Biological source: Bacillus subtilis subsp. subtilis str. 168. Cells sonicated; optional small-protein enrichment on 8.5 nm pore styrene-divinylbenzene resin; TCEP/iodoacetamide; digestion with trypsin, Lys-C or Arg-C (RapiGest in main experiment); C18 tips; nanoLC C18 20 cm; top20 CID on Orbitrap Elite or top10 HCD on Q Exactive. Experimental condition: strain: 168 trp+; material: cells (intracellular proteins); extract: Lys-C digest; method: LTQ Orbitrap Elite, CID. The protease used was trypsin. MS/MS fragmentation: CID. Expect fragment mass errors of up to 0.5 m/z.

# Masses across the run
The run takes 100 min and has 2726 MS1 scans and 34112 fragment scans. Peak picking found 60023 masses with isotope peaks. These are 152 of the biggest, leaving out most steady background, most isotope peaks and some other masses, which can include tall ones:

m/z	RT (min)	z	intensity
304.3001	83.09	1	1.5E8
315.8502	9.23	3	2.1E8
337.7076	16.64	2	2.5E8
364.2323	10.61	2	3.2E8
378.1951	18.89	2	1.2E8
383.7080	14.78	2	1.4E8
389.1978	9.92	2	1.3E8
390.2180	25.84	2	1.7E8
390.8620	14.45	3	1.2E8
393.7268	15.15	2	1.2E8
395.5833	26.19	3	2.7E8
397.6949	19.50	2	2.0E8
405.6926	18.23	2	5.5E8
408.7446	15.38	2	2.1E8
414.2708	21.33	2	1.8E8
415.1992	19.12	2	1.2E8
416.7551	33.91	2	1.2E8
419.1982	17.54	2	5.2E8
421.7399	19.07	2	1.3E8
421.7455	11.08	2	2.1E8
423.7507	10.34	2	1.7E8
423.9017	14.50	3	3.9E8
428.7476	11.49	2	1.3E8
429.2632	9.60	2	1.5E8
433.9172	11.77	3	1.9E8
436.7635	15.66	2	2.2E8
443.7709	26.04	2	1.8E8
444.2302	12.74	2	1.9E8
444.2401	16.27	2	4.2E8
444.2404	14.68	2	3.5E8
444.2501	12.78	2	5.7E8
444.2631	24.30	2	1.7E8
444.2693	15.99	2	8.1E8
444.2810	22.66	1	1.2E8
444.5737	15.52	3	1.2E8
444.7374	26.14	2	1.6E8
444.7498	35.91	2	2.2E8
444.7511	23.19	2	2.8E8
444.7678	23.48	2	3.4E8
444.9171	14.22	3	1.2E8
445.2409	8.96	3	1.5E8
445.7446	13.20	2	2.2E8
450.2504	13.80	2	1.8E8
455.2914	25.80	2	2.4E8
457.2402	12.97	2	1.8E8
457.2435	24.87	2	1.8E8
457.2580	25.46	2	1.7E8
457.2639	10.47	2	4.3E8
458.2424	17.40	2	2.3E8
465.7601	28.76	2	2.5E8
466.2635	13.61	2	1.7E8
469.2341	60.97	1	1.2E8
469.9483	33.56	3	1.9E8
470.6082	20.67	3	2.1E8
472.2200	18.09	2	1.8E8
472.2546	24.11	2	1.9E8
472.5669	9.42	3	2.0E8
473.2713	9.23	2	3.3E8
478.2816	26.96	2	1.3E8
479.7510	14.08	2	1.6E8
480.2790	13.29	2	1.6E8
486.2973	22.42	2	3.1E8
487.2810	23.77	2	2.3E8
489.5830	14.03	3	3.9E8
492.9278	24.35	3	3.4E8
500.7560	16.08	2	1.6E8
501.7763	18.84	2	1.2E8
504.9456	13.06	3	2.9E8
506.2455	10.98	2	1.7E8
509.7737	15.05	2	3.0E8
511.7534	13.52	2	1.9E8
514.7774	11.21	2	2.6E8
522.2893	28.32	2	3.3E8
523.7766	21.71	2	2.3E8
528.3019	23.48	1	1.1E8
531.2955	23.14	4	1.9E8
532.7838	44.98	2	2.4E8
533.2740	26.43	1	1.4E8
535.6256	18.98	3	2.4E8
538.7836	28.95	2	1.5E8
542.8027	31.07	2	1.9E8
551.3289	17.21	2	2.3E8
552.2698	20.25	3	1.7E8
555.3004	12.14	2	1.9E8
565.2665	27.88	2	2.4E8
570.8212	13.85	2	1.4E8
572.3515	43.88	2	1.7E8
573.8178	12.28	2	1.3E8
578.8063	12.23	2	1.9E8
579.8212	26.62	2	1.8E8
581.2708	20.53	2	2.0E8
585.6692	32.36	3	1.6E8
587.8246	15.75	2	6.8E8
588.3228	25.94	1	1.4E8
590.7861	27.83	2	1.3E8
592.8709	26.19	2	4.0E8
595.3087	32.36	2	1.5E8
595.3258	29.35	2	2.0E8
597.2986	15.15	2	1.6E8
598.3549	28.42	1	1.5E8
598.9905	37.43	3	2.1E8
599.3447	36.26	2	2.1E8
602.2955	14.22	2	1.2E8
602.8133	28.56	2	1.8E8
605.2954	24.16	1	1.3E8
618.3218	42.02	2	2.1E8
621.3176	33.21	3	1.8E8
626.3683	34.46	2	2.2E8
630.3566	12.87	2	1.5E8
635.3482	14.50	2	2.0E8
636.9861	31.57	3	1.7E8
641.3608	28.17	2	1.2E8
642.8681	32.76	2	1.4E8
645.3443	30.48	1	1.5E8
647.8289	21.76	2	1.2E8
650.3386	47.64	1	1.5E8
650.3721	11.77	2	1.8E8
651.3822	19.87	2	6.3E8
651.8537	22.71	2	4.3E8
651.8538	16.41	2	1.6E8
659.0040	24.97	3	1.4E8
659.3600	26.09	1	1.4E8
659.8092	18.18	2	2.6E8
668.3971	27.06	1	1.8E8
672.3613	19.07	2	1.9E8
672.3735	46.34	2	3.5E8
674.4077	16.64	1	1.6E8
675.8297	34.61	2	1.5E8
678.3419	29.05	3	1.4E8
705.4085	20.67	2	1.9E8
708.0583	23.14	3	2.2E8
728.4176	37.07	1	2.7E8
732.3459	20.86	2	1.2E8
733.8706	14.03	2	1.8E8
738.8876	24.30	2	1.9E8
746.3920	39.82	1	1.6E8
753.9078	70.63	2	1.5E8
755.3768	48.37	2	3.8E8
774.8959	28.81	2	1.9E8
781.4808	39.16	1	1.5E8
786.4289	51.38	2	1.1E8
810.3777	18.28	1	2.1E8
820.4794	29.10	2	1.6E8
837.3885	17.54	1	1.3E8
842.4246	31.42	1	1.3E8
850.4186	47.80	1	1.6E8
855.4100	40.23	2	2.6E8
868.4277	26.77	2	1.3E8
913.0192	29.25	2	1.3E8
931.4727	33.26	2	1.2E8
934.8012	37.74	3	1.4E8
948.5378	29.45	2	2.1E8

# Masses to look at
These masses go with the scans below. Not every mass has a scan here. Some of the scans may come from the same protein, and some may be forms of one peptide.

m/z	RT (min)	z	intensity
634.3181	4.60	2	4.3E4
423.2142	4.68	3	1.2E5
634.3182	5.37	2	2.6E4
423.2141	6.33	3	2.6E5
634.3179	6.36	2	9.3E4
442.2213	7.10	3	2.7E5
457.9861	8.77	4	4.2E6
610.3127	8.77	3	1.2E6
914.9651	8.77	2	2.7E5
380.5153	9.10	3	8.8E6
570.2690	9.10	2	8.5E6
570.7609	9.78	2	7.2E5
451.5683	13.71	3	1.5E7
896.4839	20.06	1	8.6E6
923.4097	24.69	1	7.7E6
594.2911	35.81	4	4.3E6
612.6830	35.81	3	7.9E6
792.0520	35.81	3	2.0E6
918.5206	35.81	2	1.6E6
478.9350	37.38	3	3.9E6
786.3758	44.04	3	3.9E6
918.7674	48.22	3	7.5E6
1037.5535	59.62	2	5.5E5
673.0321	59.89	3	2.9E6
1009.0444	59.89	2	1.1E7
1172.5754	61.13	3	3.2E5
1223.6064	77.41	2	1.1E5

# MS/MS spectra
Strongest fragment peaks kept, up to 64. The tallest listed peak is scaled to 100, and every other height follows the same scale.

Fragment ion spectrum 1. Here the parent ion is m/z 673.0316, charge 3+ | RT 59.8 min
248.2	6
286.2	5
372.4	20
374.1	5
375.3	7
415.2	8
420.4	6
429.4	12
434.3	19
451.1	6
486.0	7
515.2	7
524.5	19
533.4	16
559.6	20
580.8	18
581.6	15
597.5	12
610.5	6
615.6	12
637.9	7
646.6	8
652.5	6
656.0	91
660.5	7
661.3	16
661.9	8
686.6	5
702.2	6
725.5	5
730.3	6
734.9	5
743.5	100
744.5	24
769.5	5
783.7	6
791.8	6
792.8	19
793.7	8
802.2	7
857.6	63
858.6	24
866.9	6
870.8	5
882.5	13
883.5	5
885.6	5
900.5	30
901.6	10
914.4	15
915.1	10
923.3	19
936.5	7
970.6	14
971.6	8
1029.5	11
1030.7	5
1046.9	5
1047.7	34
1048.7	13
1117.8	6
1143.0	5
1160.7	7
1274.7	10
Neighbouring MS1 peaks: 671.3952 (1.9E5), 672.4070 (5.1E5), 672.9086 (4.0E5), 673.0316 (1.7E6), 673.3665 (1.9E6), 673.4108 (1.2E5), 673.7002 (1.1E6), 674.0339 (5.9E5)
Possible identities:
1. TALETVDGLFLNPLVGETK 99%
Matched peaks: 743.5 [y7] | 857.6 [y8] | 1047.7 [b10] | 900.5 [b9] | 858.6 [y8 isotope] | 744.5 [y7 isotope] | 559.6 [y10++] | 372.4 [y7++] | 434.3 [y4] | 923.3 [y17++] | 524.5 [b10++] | 792.8 [b15++] | 580.8 [b11++] | 533.4 [y5] | 970.6 [y9] | 1048.7 [b10 isotope] | 882.5 [b9-H2O] | 597.5 [b6-H2O] | 429.4 [y8++] | 1029.5 [b10-H2O] | 901.6 [b9 isotope] | 1274.7 [b12] | 971.6 [y9 isotope] | 646.6 [y6] | 415.2 [b4] | 637.9 [b12++] | 486.0 [y9++] | 802.2 [y15++] | 1160.7 [b11] | 1117.8 [y10] | 730.3 [b7] | 248.2 [y2] | 783.7 [b15-H2O++] | 702.2 [y13++] | 686.6 [b13++] | 885.6 [b17++] | 769.5 [b8-H2O] | 1030.7 [b10-H2O isotope] | 883.5 [b9-H2O isotope] | 286.2 [b3] | 725.5 [y7-H2O]

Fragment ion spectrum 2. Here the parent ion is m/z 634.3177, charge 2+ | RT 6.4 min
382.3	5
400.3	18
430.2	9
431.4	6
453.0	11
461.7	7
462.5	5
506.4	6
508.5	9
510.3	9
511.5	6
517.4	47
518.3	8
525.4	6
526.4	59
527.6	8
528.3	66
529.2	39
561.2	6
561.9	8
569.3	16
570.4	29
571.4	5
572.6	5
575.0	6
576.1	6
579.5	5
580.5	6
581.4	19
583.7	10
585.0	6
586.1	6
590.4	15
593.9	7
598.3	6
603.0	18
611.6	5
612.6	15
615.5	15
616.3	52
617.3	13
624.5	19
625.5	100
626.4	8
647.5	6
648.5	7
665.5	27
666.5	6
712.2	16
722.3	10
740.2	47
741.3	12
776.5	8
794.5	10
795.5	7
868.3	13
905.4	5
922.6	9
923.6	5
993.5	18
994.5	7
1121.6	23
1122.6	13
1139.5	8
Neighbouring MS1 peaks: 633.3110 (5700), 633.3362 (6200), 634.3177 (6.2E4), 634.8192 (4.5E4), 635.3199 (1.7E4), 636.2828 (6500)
Possible identities:
1. TDEQEHPGVKK 99%
Matched peaks: 625.5 [prec-H2O++] | 528.3 [y5] | 526.4 [y9++] | 517.4 [y9-H2O++] | 740.2 [b6] | 665.5 [y6] | 1121.6 [b10] | 993.5 [b9] | 1122.6 [b10 isotope] | 741.3 [b6 isotope] | 722.3 [b6-H2O] | 794.5 [y7] | 583.7 [y10++] | 922.6 [y8] | 510.3 [y5-H2O] | 776.5 [y7-H2O] | 994.5 [b9 isotope] | 648.5 [y6-NH3] | 666.5 [y6 isotope] | 923.6 [y8 isotope] | 905.4 [y8-NH3]

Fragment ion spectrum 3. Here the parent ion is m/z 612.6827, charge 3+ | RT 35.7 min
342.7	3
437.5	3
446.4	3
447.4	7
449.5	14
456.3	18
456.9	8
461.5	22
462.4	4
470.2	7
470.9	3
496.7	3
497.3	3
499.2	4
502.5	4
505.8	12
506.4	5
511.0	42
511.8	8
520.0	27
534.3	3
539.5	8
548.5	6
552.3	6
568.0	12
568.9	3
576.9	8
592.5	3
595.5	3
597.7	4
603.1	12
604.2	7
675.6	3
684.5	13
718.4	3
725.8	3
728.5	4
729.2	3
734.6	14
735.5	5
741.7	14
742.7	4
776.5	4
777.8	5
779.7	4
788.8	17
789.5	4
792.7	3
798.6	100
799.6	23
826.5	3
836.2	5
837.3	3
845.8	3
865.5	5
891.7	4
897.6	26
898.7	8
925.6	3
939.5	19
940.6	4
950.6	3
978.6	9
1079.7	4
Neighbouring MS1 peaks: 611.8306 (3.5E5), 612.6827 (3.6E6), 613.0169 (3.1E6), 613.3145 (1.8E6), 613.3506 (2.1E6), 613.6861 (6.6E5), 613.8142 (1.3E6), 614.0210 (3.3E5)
Possible identities:
1. LFSRGNTYVGGPITLIK 99%
Matched peaks: 798.6 [y8] | 511.0 [b9-H2O++] | 520.0 [b9++] | 897.6 [y9] | 799.6 [y8 isotope] | 461.5 [b8-H2O++] | 939.5 [b8] | 456.3 [y4-H2O] | 788.8 [y15++] | 449.5 [y9++] | 741.7 [y7] | 684.5 [y6] | 568.0 [b11-H2O++] | 898.7 [y9 isotope] | 539.5 [b10-H2O++] | 576.9 [b11++] | 548.5 [b10++] | 940.6 [b8 isotope] | 742.7 [y7 isotope] | 776.5 [b7]

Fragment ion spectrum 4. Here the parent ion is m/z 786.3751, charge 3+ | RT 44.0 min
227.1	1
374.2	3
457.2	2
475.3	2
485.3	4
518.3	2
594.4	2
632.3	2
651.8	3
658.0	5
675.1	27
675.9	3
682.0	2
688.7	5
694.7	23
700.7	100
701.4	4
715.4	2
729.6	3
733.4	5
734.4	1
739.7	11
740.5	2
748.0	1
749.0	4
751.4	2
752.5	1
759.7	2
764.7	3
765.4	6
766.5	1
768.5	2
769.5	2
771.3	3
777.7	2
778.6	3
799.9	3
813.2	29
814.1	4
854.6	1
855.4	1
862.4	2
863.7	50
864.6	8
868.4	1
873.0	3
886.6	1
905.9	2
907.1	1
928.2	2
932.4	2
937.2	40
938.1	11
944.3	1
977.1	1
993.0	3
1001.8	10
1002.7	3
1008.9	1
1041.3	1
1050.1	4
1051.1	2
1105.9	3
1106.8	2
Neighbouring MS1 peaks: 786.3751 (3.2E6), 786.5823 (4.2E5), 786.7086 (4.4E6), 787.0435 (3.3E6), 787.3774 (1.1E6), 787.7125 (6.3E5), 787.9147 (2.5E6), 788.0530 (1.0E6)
Possible identities:
1. (-17.03)-QFPEFTFEPSETRRQFAEK 99%
Matched peaks: 700.7 [y17+++] | 863.7 [y14++] | 937.2 [y15++] | 813.2 [y13++] | 675.1 [y11++] | 694.7 [y17-H2O+++ or b17+++] | 739.7 [y12++] | 1001.8 [y16++] | 733.4 [b6] | 485.3 [b4] | 1050.1 [y17++] | 778.6 [y6] | 715.4 [b6-H2O] | 862.4 [b7-H2O] | 734.4 [b6 isotope]

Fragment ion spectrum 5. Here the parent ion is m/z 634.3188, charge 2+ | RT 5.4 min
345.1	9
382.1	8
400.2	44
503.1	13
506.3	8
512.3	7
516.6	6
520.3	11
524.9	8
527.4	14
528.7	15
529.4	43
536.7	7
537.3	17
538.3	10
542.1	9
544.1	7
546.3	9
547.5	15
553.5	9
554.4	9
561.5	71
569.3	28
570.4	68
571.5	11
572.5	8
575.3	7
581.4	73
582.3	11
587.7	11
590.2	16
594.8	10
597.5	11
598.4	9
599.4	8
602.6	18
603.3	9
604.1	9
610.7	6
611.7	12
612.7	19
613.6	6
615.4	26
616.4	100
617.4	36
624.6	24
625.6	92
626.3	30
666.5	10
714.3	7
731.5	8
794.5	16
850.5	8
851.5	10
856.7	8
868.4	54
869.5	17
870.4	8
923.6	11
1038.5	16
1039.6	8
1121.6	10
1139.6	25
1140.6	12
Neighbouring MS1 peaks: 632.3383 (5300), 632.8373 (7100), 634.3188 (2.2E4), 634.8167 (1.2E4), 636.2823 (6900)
Possible identities:
1. KTDEQEHPGVK 99%
Matched peaks: 625.6 [prec-H2O++] | 561.5 [b10++ or y10-H2O++] | 570.4 [y10++] | 868.4 [b7] | 400.2 [y4] | 1139.6 [y10] | 537.3 [y5] | 869.5 [b7 isotope] | 794.5 [y7] | 1038.5 [y9] | 1140.6 [y10 isotope] | 923.6 [y8] | 666.5 [y6] | 345.1 [b3] | 1039.6 [y9 isotope] | 850.5 [b7-H2O] | 714.3 [b6-NH3]

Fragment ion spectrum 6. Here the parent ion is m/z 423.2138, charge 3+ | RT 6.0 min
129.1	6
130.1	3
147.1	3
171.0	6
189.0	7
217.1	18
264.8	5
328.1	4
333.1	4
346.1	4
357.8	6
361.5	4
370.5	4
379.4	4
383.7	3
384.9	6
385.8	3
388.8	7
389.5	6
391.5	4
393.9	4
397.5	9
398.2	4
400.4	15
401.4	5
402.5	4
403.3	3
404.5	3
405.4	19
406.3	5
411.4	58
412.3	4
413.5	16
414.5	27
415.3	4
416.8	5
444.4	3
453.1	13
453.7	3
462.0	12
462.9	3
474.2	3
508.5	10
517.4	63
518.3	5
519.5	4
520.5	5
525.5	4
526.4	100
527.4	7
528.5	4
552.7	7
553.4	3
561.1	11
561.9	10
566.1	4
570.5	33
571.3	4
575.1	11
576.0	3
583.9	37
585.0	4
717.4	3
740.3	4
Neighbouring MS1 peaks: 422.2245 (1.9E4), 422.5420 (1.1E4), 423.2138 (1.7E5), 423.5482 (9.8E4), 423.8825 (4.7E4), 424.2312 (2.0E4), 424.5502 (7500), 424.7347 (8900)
Same neutral mass as scan 2, in a different charge state and at about the same time. Shared peaks include that scan's b6, y9++ and y10++.
Possible identities:
1. TDEQEHPGVKK 99%
Matched peaks: 526.4 [y9++] | 517.4 [y9-H2O++] | 583.9 [y10++] | 217.1 [b2] | 453.1 [y8-H2O++ or y8-NH3++] | 462.0 [y8++] | 561.1 [b10++] | 397.5 [y7++] | 189.0 [a2] | 740.3 [b6] | 346.1 [b3] | 474.2 [b4] | 147.1 [y1]

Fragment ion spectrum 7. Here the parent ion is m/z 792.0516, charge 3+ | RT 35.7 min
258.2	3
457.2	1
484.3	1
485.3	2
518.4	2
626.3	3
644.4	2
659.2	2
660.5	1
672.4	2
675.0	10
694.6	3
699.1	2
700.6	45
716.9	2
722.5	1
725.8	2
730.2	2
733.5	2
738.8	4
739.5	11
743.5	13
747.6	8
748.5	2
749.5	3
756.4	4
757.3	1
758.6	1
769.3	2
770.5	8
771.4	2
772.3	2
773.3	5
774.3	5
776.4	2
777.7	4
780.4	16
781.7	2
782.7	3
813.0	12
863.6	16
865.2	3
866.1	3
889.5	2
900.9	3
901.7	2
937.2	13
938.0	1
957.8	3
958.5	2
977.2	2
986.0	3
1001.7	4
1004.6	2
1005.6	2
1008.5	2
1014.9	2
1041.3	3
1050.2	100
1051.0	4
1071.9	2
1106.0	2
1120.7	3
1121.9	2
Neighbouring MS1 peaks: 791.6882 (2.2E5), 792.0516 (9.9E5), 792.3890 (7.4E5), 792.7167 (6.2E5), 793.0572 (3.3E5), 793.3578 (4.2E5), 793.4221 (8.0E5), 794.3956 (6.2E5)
Relative to scan 4, the neutral mass is about 17.03 Da heavier. Recurring here: that scan's y11++, y12++, y13++, y14++, y15++ and y16++.
Possible identities:
1. QFPEFTFEPSETRRQFAEK 99%
Matched peaks: 1050.2 [y17++ or b17++] | 700.6 [y17+++ or b17+++] | 863.6 [y14++] | 937.2 [y15++] | 743.5 [b18+++ or y18-H2O+++] | 813.0 [y13++] | 739.5 [y12++] | 675.0 [y11++] | 1001.7 [y16++] | 626.3 [y10++] | 1008.5 [b8-H2O] | 485.3 [b4-NH3]

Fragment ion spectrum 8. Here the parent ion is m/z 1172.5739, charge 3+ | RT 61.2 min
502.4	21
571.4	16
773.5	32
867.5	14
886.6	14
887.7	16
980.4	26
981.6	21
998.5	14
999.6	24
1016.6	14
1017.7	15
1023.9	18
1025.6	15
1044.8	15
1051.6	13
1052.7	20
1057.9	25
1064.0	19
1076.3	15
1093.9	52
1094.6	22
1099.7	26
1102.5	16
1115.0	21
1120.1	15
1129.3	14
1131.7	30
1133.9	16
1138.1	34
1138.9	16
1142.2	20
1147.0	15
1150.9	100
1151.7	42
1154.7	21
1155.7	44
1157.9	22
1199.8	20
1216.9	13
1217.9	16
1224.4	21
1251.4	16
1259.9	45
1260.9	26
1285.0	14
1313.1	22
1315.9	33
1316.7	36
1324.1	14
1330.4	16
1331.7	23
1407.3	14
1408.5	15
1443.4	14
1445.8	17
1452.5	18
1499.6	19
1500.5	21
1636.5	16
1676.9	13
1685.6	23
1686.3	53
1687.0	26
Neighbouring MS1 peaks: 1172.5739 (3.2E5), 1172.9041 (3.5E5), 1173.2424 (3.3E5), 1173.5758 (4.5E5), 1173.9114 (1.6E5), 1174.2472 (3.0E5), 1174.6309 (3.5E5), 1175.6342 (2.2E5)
Possible identities:
1. TVPQGMSALLAFNPDQEAEANEANMLSAIQQVK 90%
Matched peaks: 1150.9 [y21++] | 1093.9 [y20++] | 1259.9 [y23++] | 1315.9 [b25++] | 773.5 [y7] | 1131.7 [y10] | 999.6 [y9-H2O] | 1685.6 [b32++] | 1331.7 [y12] | 1157.9 [b22++] | 502.4 [y4] | 1224.4 [y22++] | 1052.7 [b11-NH3] | 1445.8 [y13] | 1017.7 [y9] | 1408.5 [y26++] | 867.5 [b9-H2O] | 886.6 [y8] | 998.5 [b10] | 1216.9 [b12] | 1051.6 [b11-H2O]

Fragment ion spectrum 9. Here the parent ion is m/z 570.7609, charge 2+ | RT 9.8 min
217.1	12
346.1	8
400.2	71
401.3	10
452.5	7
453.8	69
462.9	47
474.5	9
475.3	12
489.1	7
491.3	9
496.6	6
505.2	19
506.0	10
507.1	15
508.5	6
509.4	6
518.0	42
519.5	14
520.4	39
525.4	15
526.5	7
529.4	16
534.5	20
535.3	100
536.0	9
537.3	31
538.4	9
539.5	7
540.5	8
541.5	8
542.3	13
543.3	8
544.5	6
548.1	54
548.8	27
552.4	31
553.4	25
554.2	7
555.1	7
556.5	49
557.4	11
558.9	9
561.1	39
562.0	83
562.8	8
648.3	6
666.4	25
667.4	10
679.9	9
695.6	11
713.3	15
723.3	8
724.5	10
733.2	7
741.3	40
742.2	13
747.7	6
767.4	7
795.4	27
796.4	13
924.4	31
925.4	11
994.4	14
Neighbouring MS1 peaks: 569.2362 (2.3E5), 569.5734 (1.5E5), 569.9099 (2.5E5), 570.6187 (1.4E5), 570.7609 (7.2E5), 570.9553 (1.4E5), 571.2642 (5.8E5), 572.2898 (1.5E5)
Against scan 6, this peptide measures about 127.11 Da lighter. The peaks in common include that scan's b2 and b3. Shifted by that mass, divided by the ion's charge: that scan's y9++ to 462.9 (y8++ here), y10++ to 520.4 (y9++ here).
Possible identities:
1. TDEQ(+0.98)EHPGVK 99%
Matched peaks: 562.0 [prec-H2O++] | 400.2 [y4] | 462.9 [y8++] | 741.3 [b6] | 520.4 [y9++] | 924.4 [y8] | 537.3 [y5] | 795.4 [y7] | 666.4 [y6] | 713.3 [a6] | 994.4 [b9] | 796.4 [y7 isotope] | 742.2 [b6 isotope] | 217.1 [b2] | 925.4 [y8 isotope] | 667.4 [y6 isotope] | 401.3 [y4 isotope] | 538.4 [y5 isotope] | 723.3 [b6-H2O] | 346.1 [b3] | 648.3 [y6-H2O]

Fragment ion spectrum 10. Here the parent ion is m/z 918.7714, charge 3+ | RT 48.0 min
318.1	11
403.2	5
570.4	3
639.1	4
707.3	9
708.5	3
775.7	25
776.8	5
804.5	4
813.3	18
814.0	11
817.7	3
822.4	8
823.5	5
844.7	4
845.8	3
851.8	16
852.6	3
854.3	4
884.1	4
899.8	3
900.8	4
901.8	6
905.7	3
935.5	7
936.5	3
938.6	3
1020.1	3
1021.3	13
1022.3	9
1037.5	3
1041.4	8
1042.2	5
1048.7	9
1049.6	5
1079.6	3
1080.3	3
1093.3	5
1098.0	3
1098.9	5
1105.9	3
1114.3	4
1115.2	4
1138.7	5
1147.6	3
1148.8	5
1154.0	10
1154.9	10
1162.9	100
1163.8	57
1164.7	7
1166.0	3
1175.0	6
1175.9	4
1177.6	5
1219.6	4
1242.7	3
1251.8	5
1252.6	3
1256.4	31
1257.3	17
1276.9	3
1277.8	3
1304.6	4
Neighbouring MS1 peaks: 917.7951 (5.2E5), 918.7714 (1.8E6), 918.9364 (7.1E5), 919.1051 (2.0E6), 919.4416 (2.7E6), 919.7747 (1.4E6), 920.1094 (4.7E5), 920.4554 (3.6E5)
Possible identities:
1. SDDIPADVRMESYQVLLDHYYPK 99%
Matched peaks: 1162.9 [y19++] | 1256.4 [b21++] | 775.7 [y19+++] | 813.3 [b8 or y20+++] | 851.8 [y21+++] | 1021.3 [y16++] | 318.1 [b3] | 1154.0 [y19-NH3++ or y19-H2O++] | 707.3 [y5] | 1048.7 [y8] | 822.4 [y6] | 935.5 [y7] | 1049.6 [y8 isotope] | 823.5 [y6 isotope] | 1114.3 [y18++] | 1304.6 [b22++] | 708.5 [y5 isotope] | 936.5 [y7 isotope] | 1276.9 [y21++] | 570.4 [y4] | 1147.6 [y9]

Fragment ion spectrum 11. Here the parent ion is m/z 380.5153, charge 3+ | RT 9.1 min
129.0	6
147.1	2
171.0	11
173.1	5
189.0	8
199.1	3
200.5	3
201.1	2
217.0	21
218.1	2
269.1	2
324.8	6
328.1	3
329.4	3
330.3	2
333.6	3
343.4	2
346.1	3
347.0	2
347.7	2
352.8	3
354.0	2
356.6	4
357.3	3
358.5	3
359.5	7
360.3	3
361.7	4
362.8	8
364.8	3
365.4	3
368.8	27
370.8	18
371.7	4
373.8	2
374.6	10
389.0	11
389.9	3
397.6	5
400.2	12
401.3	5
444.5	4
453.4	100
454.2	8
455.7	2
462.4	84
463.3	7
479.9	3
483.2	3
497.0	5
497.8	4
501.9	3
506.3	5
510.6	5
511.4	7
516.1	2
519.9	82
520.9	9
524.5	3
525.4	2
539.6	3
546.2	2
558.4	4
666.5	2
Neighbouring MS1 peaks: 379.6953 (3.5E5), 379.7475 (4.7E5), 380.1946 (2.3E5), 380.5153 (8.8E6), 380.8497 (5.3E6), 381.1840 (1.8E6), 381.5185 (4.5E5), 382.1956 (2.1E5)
Against scan 9, this peptide measures about 0.98 Da lighter. Shared peaks include scan 9's b2, b3 and y4.
Possible identities:
1. TDEQEHPGVK 99%
Matched peaks: 453.4 [y8-H2O++] | 462.4 [y8++] | 519.9 [y9++] | 217.0 [b2] | 370.8 [b6++] | 400.2 [y4] | 389.0 [y7-H2O++] | 374.6 [prec-H2O+++] | 189.0 [a2] | 346.1 [b3]

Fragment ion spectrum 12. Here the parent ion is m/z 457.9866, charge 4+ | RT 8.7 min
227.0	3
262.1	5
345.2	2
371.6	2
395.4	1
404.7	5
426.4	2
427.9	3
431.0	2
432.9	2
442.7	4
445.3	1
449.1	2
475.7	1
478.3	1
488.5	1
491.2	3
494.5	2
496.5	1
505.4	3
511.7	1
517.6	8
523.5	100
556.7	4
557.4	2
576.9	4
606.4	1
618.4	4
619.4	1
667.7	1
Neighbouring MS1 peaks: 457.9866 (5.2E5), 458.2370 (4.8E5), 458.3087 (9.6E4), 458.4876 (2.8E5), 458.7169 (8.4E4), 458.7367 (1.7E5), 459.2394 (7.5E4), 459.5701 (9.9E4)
Possible identities:
1. TC(+57.02)PHGREHHVILSGTK 99%
Matched peaks: 523.5 [y14+++] | 517.6 [y14-H2O+++] | 262.1 [b2] | 618.4 [y6] | 576.9 [y15+++] | 491.2 [y13+++] | 505.4 [y5] | 427.9 [y8++] | 619.4 [y6 isotope]

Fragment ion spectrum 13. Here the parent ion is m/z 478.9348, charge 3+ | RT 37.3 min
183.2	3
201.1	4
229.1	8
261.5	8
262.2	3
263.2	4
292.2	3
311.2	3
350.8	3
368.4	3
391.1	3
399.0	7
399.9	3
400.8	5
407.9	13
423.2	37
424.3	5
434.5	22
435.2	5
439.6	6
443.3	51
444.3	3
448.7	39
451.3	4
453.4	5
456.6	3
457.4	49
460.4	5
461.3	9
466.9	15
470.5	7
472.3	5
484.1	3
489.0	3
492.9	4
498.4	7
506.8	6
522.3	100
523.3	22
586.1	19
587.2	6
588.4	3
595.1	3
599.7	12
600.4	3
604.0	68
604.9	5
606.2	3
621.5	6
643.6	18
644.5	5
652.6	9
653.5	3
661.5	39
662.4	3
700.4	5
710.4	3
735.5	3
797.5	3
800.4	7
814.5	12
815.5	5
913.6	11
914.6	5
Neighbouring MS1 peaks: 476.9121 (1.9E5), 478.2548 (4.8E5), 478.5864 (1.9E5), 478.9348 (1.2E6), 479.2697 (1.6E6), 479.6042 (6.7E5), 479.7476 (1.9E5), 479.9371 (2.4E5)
Possible identities:
1. LDKLETNVDFLK 90%
Matched peaks: 522.3 [y4] | 604.0 [y10++] | 457.4 [b8++] | 661.5 [y11++] | 448.7 [b8-H2O++ or b8-NH3++] | 523.3 [y4 isotope] | 407.9 [b7++] | 814.5 [b7] | 913.6 [b8] | 652.6 [y11-H2O++] | 229.1 [b2] | 621.5 [y5] | 914.6 [b8 isotope] | 700.4 [b6] | 815.5 [b7 isotope] | 201.1 [a2] | 735.5 [y6] | 350.8 [b6++] | 368.4 [y6++]

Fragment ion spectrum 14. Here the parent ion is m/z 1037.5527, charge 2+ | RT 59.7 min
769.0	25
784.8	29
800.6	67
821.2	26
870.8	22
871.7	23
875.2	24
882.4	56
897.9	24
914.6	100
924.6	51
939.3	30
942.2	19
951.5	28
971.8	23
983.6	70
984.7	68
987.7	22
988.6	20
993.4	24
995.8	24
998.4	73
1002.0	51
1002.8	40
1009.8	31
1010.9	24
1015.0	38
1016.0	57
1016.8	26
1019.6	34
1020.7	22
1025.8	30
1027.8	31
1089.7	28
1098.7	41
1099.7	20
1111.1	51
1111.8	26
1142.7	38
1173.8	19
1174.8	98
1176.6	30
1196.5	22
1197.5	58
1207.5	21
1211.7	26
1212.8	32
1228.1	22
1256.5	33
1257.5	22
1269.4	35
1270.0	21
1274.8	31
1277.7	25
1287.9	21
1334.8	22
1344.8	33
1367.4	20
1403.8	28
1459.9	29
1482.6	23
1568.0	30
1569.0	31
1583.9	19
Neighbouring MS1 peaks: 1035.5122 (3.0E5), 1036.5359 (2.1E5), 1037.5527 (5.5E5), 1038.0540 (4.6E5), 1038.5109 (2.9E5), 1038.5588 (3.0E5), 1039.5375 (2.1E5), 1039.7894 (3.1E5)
Against scan 1, the neutral mass is about 57.02 Da heavier. Recurring here: scan 1's b12. Shifted by that mass: that scan's y7 to 800.6, y8 to 914.6, y9 to 1027.8, y10 to 1174.8.
Possible identities:
1. TALETVDGLFLNPLVGE(+57.02)TK 70%
Matched peaks: 914.6 [y8] | 1174.8 [y10] | 800.6 [y7] | 1142.7 [b11-H2O] | 1344.8 [y12] | 1027.8 [y9] | 1274.8 [b12] | 1459.9 [y13] | 1287.9 [y11] | 1583.9 [b15]

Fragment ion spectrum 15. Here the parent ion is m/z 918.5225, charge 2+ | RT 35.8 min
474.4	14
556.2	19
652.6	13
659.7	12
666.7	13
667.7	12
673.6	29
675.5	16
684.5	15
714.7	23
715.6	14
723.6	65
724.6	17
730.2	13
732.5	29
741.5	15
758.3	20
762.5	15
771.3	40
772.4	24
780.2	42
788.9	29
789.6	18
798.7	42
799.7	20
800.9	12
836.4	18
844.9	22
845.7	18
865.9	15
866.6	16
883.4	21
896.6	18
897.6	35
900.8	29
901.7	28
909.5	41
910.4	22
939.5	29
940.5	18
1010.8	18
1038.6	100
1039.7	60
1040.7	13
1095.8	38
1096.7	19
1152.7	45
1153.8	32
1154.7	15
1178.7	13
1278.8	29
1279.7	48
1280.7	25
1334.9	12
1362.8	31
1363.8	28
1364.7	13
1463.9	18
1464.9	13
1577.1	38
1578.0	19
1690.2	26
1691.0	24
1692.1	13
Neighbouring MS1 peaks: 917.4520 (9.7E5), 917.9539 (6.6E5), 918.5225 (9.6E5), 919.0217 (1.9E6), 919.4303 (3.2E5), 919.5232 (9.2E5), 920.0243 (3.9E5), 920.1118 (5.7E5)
Same neutral mass as scan 3, at another charge and at about the same time. The peaks in common include scan 3's b8, y6, y7, y8 and y9.
Possible identities:
1. LFSRGNTYVGGPITLIK 99%
Matched peaks: 1038.6 [b9] | 723.6 [y7-H2O or b14-H2O++] | 1039.7 [b9 isotope] | 1152.7 [b11] | 798.7 [y8] | 909.5 [prec-H2O++] | 1095.8 [b10] | 1577.1 [b15] | 897.6 [y9] | 1153.8 [b11 isotope] | 1362.8 [b13] | 939.5 [b8] | 1363.8 [b13 isotope] | 1690.2 [b16] | 1691.0 [b16 isotope] | 799.7 [y8 isotope] | 1578.0 [b15 isotope] | 1096.7 [b10 isotope] | 1463.9 [b14] | 845.7 [b16++] | 940.5 [b8 isotope] | 675.5 [b6] | 684.5 [y6] | 741.5 [y7] | 474.4 [y4] | 1464.9 [b14 isotope]

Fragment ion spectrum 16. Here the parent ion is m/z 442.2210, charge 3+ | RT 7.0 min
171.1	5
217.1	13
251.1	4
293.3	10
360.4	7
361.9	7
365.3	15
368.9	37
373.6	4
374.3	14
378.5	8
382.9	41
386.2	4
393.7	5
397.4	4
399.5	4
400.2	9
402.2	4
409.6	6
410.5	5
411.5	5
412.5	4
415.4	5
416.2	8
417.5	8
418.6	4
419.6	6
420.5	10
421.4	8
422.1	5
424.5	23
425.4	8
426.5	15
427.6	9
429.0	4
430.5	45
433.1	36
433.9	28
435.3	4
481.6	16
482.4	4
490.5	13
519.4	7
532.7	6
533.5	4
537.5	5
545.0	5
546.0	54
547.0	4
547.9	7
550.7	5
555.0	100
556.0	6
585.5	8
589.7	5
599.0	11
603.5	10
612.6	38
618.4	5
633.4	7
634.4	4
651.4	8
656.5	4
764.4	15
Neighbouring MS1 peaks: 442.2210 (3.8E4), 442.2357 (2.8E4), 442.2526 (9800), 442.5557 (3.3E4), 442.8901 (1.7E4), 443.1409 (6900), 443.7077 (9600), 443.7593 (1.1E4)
Possible identities:
1. TDEQEHPGVK(+57.02)K 35%
2. TDEQEH(+57.02)PGVKK 20%
Matched peaks under the best match: 555.0 [y9++] | 546.0 [y9-H2O++] | 612.6 [y10++] | 426.5 [y7++] | 490.5 [y8++] | 217.1 [b2] | 293.3 [y5++ or b5-H2O++] | 603.5 [y10-H2O++ or b5] | 585.5 [y5]

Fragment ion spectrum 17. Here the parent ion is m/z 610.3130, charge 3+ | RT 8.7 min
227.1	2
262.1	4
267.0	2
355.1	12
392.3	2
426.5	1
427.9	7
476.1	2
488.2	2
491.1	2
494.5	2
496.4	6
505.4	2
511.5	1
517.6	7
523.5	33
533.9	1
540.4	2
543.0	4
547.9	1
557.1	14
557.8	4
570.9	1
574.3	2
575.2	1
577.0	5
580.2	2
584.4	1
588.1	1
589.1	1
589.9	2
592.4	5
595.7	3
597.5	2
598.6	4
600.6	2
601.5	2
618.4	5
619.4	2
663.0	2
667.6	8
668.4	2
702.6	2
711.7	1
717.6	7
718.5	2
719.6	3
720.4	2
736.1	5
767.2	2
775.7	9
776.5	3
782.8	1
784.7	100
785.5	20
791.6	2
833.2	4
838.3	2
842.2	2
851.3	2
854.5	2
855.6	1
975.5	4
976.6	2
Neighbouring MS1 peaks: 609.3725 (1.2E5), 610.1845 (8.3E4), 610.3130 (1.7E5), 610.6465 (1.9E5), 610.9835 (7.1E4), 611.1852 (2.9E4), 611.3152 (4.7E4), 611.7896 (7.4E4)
Same neutral mass as scan 12, at another charge and at about the same time. The peaks in common include scan 12's b2, y6, y8++ and y14+++.
Possible identities:
1. TC(+57.02)PHGREHHVILSGTK 99%
Matched peaks: 784.7 [y14++] | 523.5 [y14+++] | 557.1 [b9++] | 355.1 [b6++] | 775.7 [y14-H2O++] | 667.6 [y12++] | 717.6 [y7] | 427.9 [y8++] | 736.1 [y13++] | 618.4 [y6] | 262.1 [b2] | 975.5 [b8] | 719.6 [b12++] | 838.3 [b7] | 663.0 [b11++] | 718.5 [y7 isotope] | 854.5 [y8] | 976.6 [b8 isotope] | 619.4 [y6 isotope] | 855.6 [y8 isotope]

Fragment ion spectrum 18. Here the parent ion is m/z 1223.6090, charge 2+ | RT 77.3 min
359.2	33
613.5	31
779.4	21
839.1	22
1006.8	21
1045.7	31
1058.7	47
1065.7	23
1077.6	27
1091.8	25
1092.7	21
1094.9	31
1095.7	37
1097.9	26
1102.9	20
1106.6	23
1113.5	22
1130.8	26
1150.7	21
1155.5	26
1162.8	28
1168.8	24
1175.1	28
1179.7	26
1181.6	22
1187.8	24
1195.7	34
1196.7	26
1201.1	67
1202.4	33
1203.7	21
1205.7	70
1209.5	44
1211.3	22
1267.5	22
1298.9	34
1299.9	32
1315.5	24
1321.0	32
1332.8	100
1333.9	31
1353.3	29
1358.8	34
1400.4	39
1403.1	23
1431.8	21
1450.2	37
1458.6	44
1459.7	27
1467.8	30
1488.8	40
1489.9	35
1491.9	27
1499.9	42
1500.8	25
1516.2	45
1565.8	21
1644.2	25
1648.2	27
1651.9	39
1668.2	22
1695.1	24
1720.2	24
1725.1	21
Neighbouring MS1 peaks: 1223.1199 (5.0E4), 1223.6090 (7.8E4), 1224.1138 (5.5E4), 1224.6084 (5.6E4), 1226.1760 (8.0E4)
Possible identities:
1. LTYEGETYGVIQIEDLYVPDK at M+1 85%
Matched peaks: 1332.8 [y11] | 1488.8 [y13] | 1651.9 [y14] | 1489.9 [y13 isotope] | 359.2 [y3] | 1333.9 [y11 isotope] | 1467.8 [b13] | 1091.8 [y9] | 1113.5 [b10] | 1431.8 [y12] | 1092.7 [y9 isotope]

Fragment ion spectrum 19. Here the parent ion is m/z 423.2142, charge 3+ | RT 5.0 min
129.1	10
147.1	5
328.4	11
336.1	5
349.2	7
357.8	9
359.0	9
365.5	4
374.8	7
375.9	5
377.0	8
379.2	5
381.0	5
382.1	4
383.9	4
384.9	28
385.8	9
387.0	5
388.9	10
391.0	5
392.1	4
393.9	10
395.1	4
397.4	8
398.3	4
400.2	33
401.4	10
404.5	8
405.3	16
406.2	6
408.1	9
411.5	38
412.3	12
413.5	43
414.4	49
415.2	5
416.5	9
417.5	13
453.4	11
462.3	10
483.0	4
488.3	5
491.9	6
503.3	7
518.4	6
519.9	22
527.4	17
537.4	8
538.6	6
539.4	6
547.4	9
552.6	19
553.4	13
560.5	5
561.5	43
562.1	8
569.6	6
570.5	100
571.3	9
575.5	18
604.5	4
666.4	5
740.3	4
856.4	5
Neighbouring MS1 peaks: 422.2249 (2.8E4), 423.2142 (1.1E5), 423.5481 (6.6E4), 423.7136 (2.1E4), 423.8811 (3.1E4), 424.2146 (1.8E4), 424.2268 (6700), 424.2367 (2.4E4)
Same neutral mass as scan 5, at another charge and at about the same time. Recurring here: that scan's y4, y5, y6 and y10++.
Possible identities:
1. KTDEQEHPGVK 99%
Matched peaks: 570.5 [y10++] | 561.5 [b10++] | 400.2 [y4] | 519.9 [y9++] | 417.5 [prec-H2O+++] | 453.4 [y8-H2O++] | 462.3 [y8++] | 388.9 [y7-H2O++] | 129.1 [y1-H2O] | 401.4 [y4 isotope] | 537.4 [y5] | 147.1 [y1] | 666.4 [y6]

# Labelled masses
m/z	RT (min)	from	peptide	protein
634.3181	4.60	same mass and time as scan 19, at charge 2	KTDEQEHPGVK	sat
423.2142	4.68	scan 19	KTDEQEHPGVK	sat
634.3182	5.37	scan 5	KTDEQEHPGVK	sat
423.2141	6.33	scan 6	TDEQEHPGVKK	sat
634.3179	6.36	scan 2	TDEQEHPGVKK	sat
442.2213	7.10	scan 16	TDEQEHPGVK(+57.02)K (only a guess)	sat, if the peptide is right
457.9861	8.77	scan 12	TC(+57.02)PHGREHHVILSGTK	sat
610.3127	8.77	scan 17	TC(+57.02)PHGREHHVILSGTK	sat
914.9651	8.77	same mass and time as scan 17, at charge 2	TC(+57.02)PHGREHHVILSGTK	sat
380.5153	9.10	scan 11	TDEQEHPGVK	sat
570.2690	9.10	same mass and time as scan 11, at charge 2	TDEQEHPGVK	sat
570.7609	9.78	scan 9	TDEQ(+0.98)EHPGVK	sat
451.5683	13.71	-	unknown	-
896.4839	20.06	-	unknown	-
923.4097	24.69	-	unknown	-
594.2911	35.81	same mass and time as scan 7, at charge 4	QFPEFTFEPSETRRQFAEK	sat
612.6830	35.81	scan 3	LFSRGNTYVGGPITLIK	sat
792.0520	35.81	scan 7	QFPEFTFEPSETRRQFAEK	sat
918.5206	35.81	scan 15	LFSRGNTYVGGPITLIK	sat
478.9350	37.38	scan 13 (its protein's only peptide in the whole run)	LDKLETNVDFLK	Phage protein (A0AAP1E177) (rests on one peptide)
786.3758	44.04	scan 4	(-17.03)-QFPEFTFEPSETRRQFAEK	sat
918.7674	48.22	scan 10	SDDIPADVRMESYQVLLDHYYPK	sat
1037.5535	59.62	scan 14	TALETVDGLFLNPLVGE(+57.02)TK (uncertain)	sat, if the peptide is right
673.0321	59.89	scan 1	TALETVDGLFLNPLVGETK	sat
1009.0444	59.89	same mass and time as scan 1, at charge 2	TALETVDGLFLNPLVGETK	sat
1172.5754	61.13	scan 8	TVPQGMSALLAFNPDQEAEANEANMLSAIQQVK	yloV
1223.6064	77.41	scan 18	LTYEGETYGVIQIEDLYVPDK at M+1	sat

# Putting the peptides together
- Scans 1, 2, 3, 4, 5, 6, 7, 9, 10, 11, 12, 15, 17, 18 and 19: 9 peptides of Sulfate adenylyltransferase (sat, O34764). These scans cover residues 96-116, 125-153, 158-176, 200-241 and 330-345 of its 382 residues. Scans 14 and 16 may belong here too.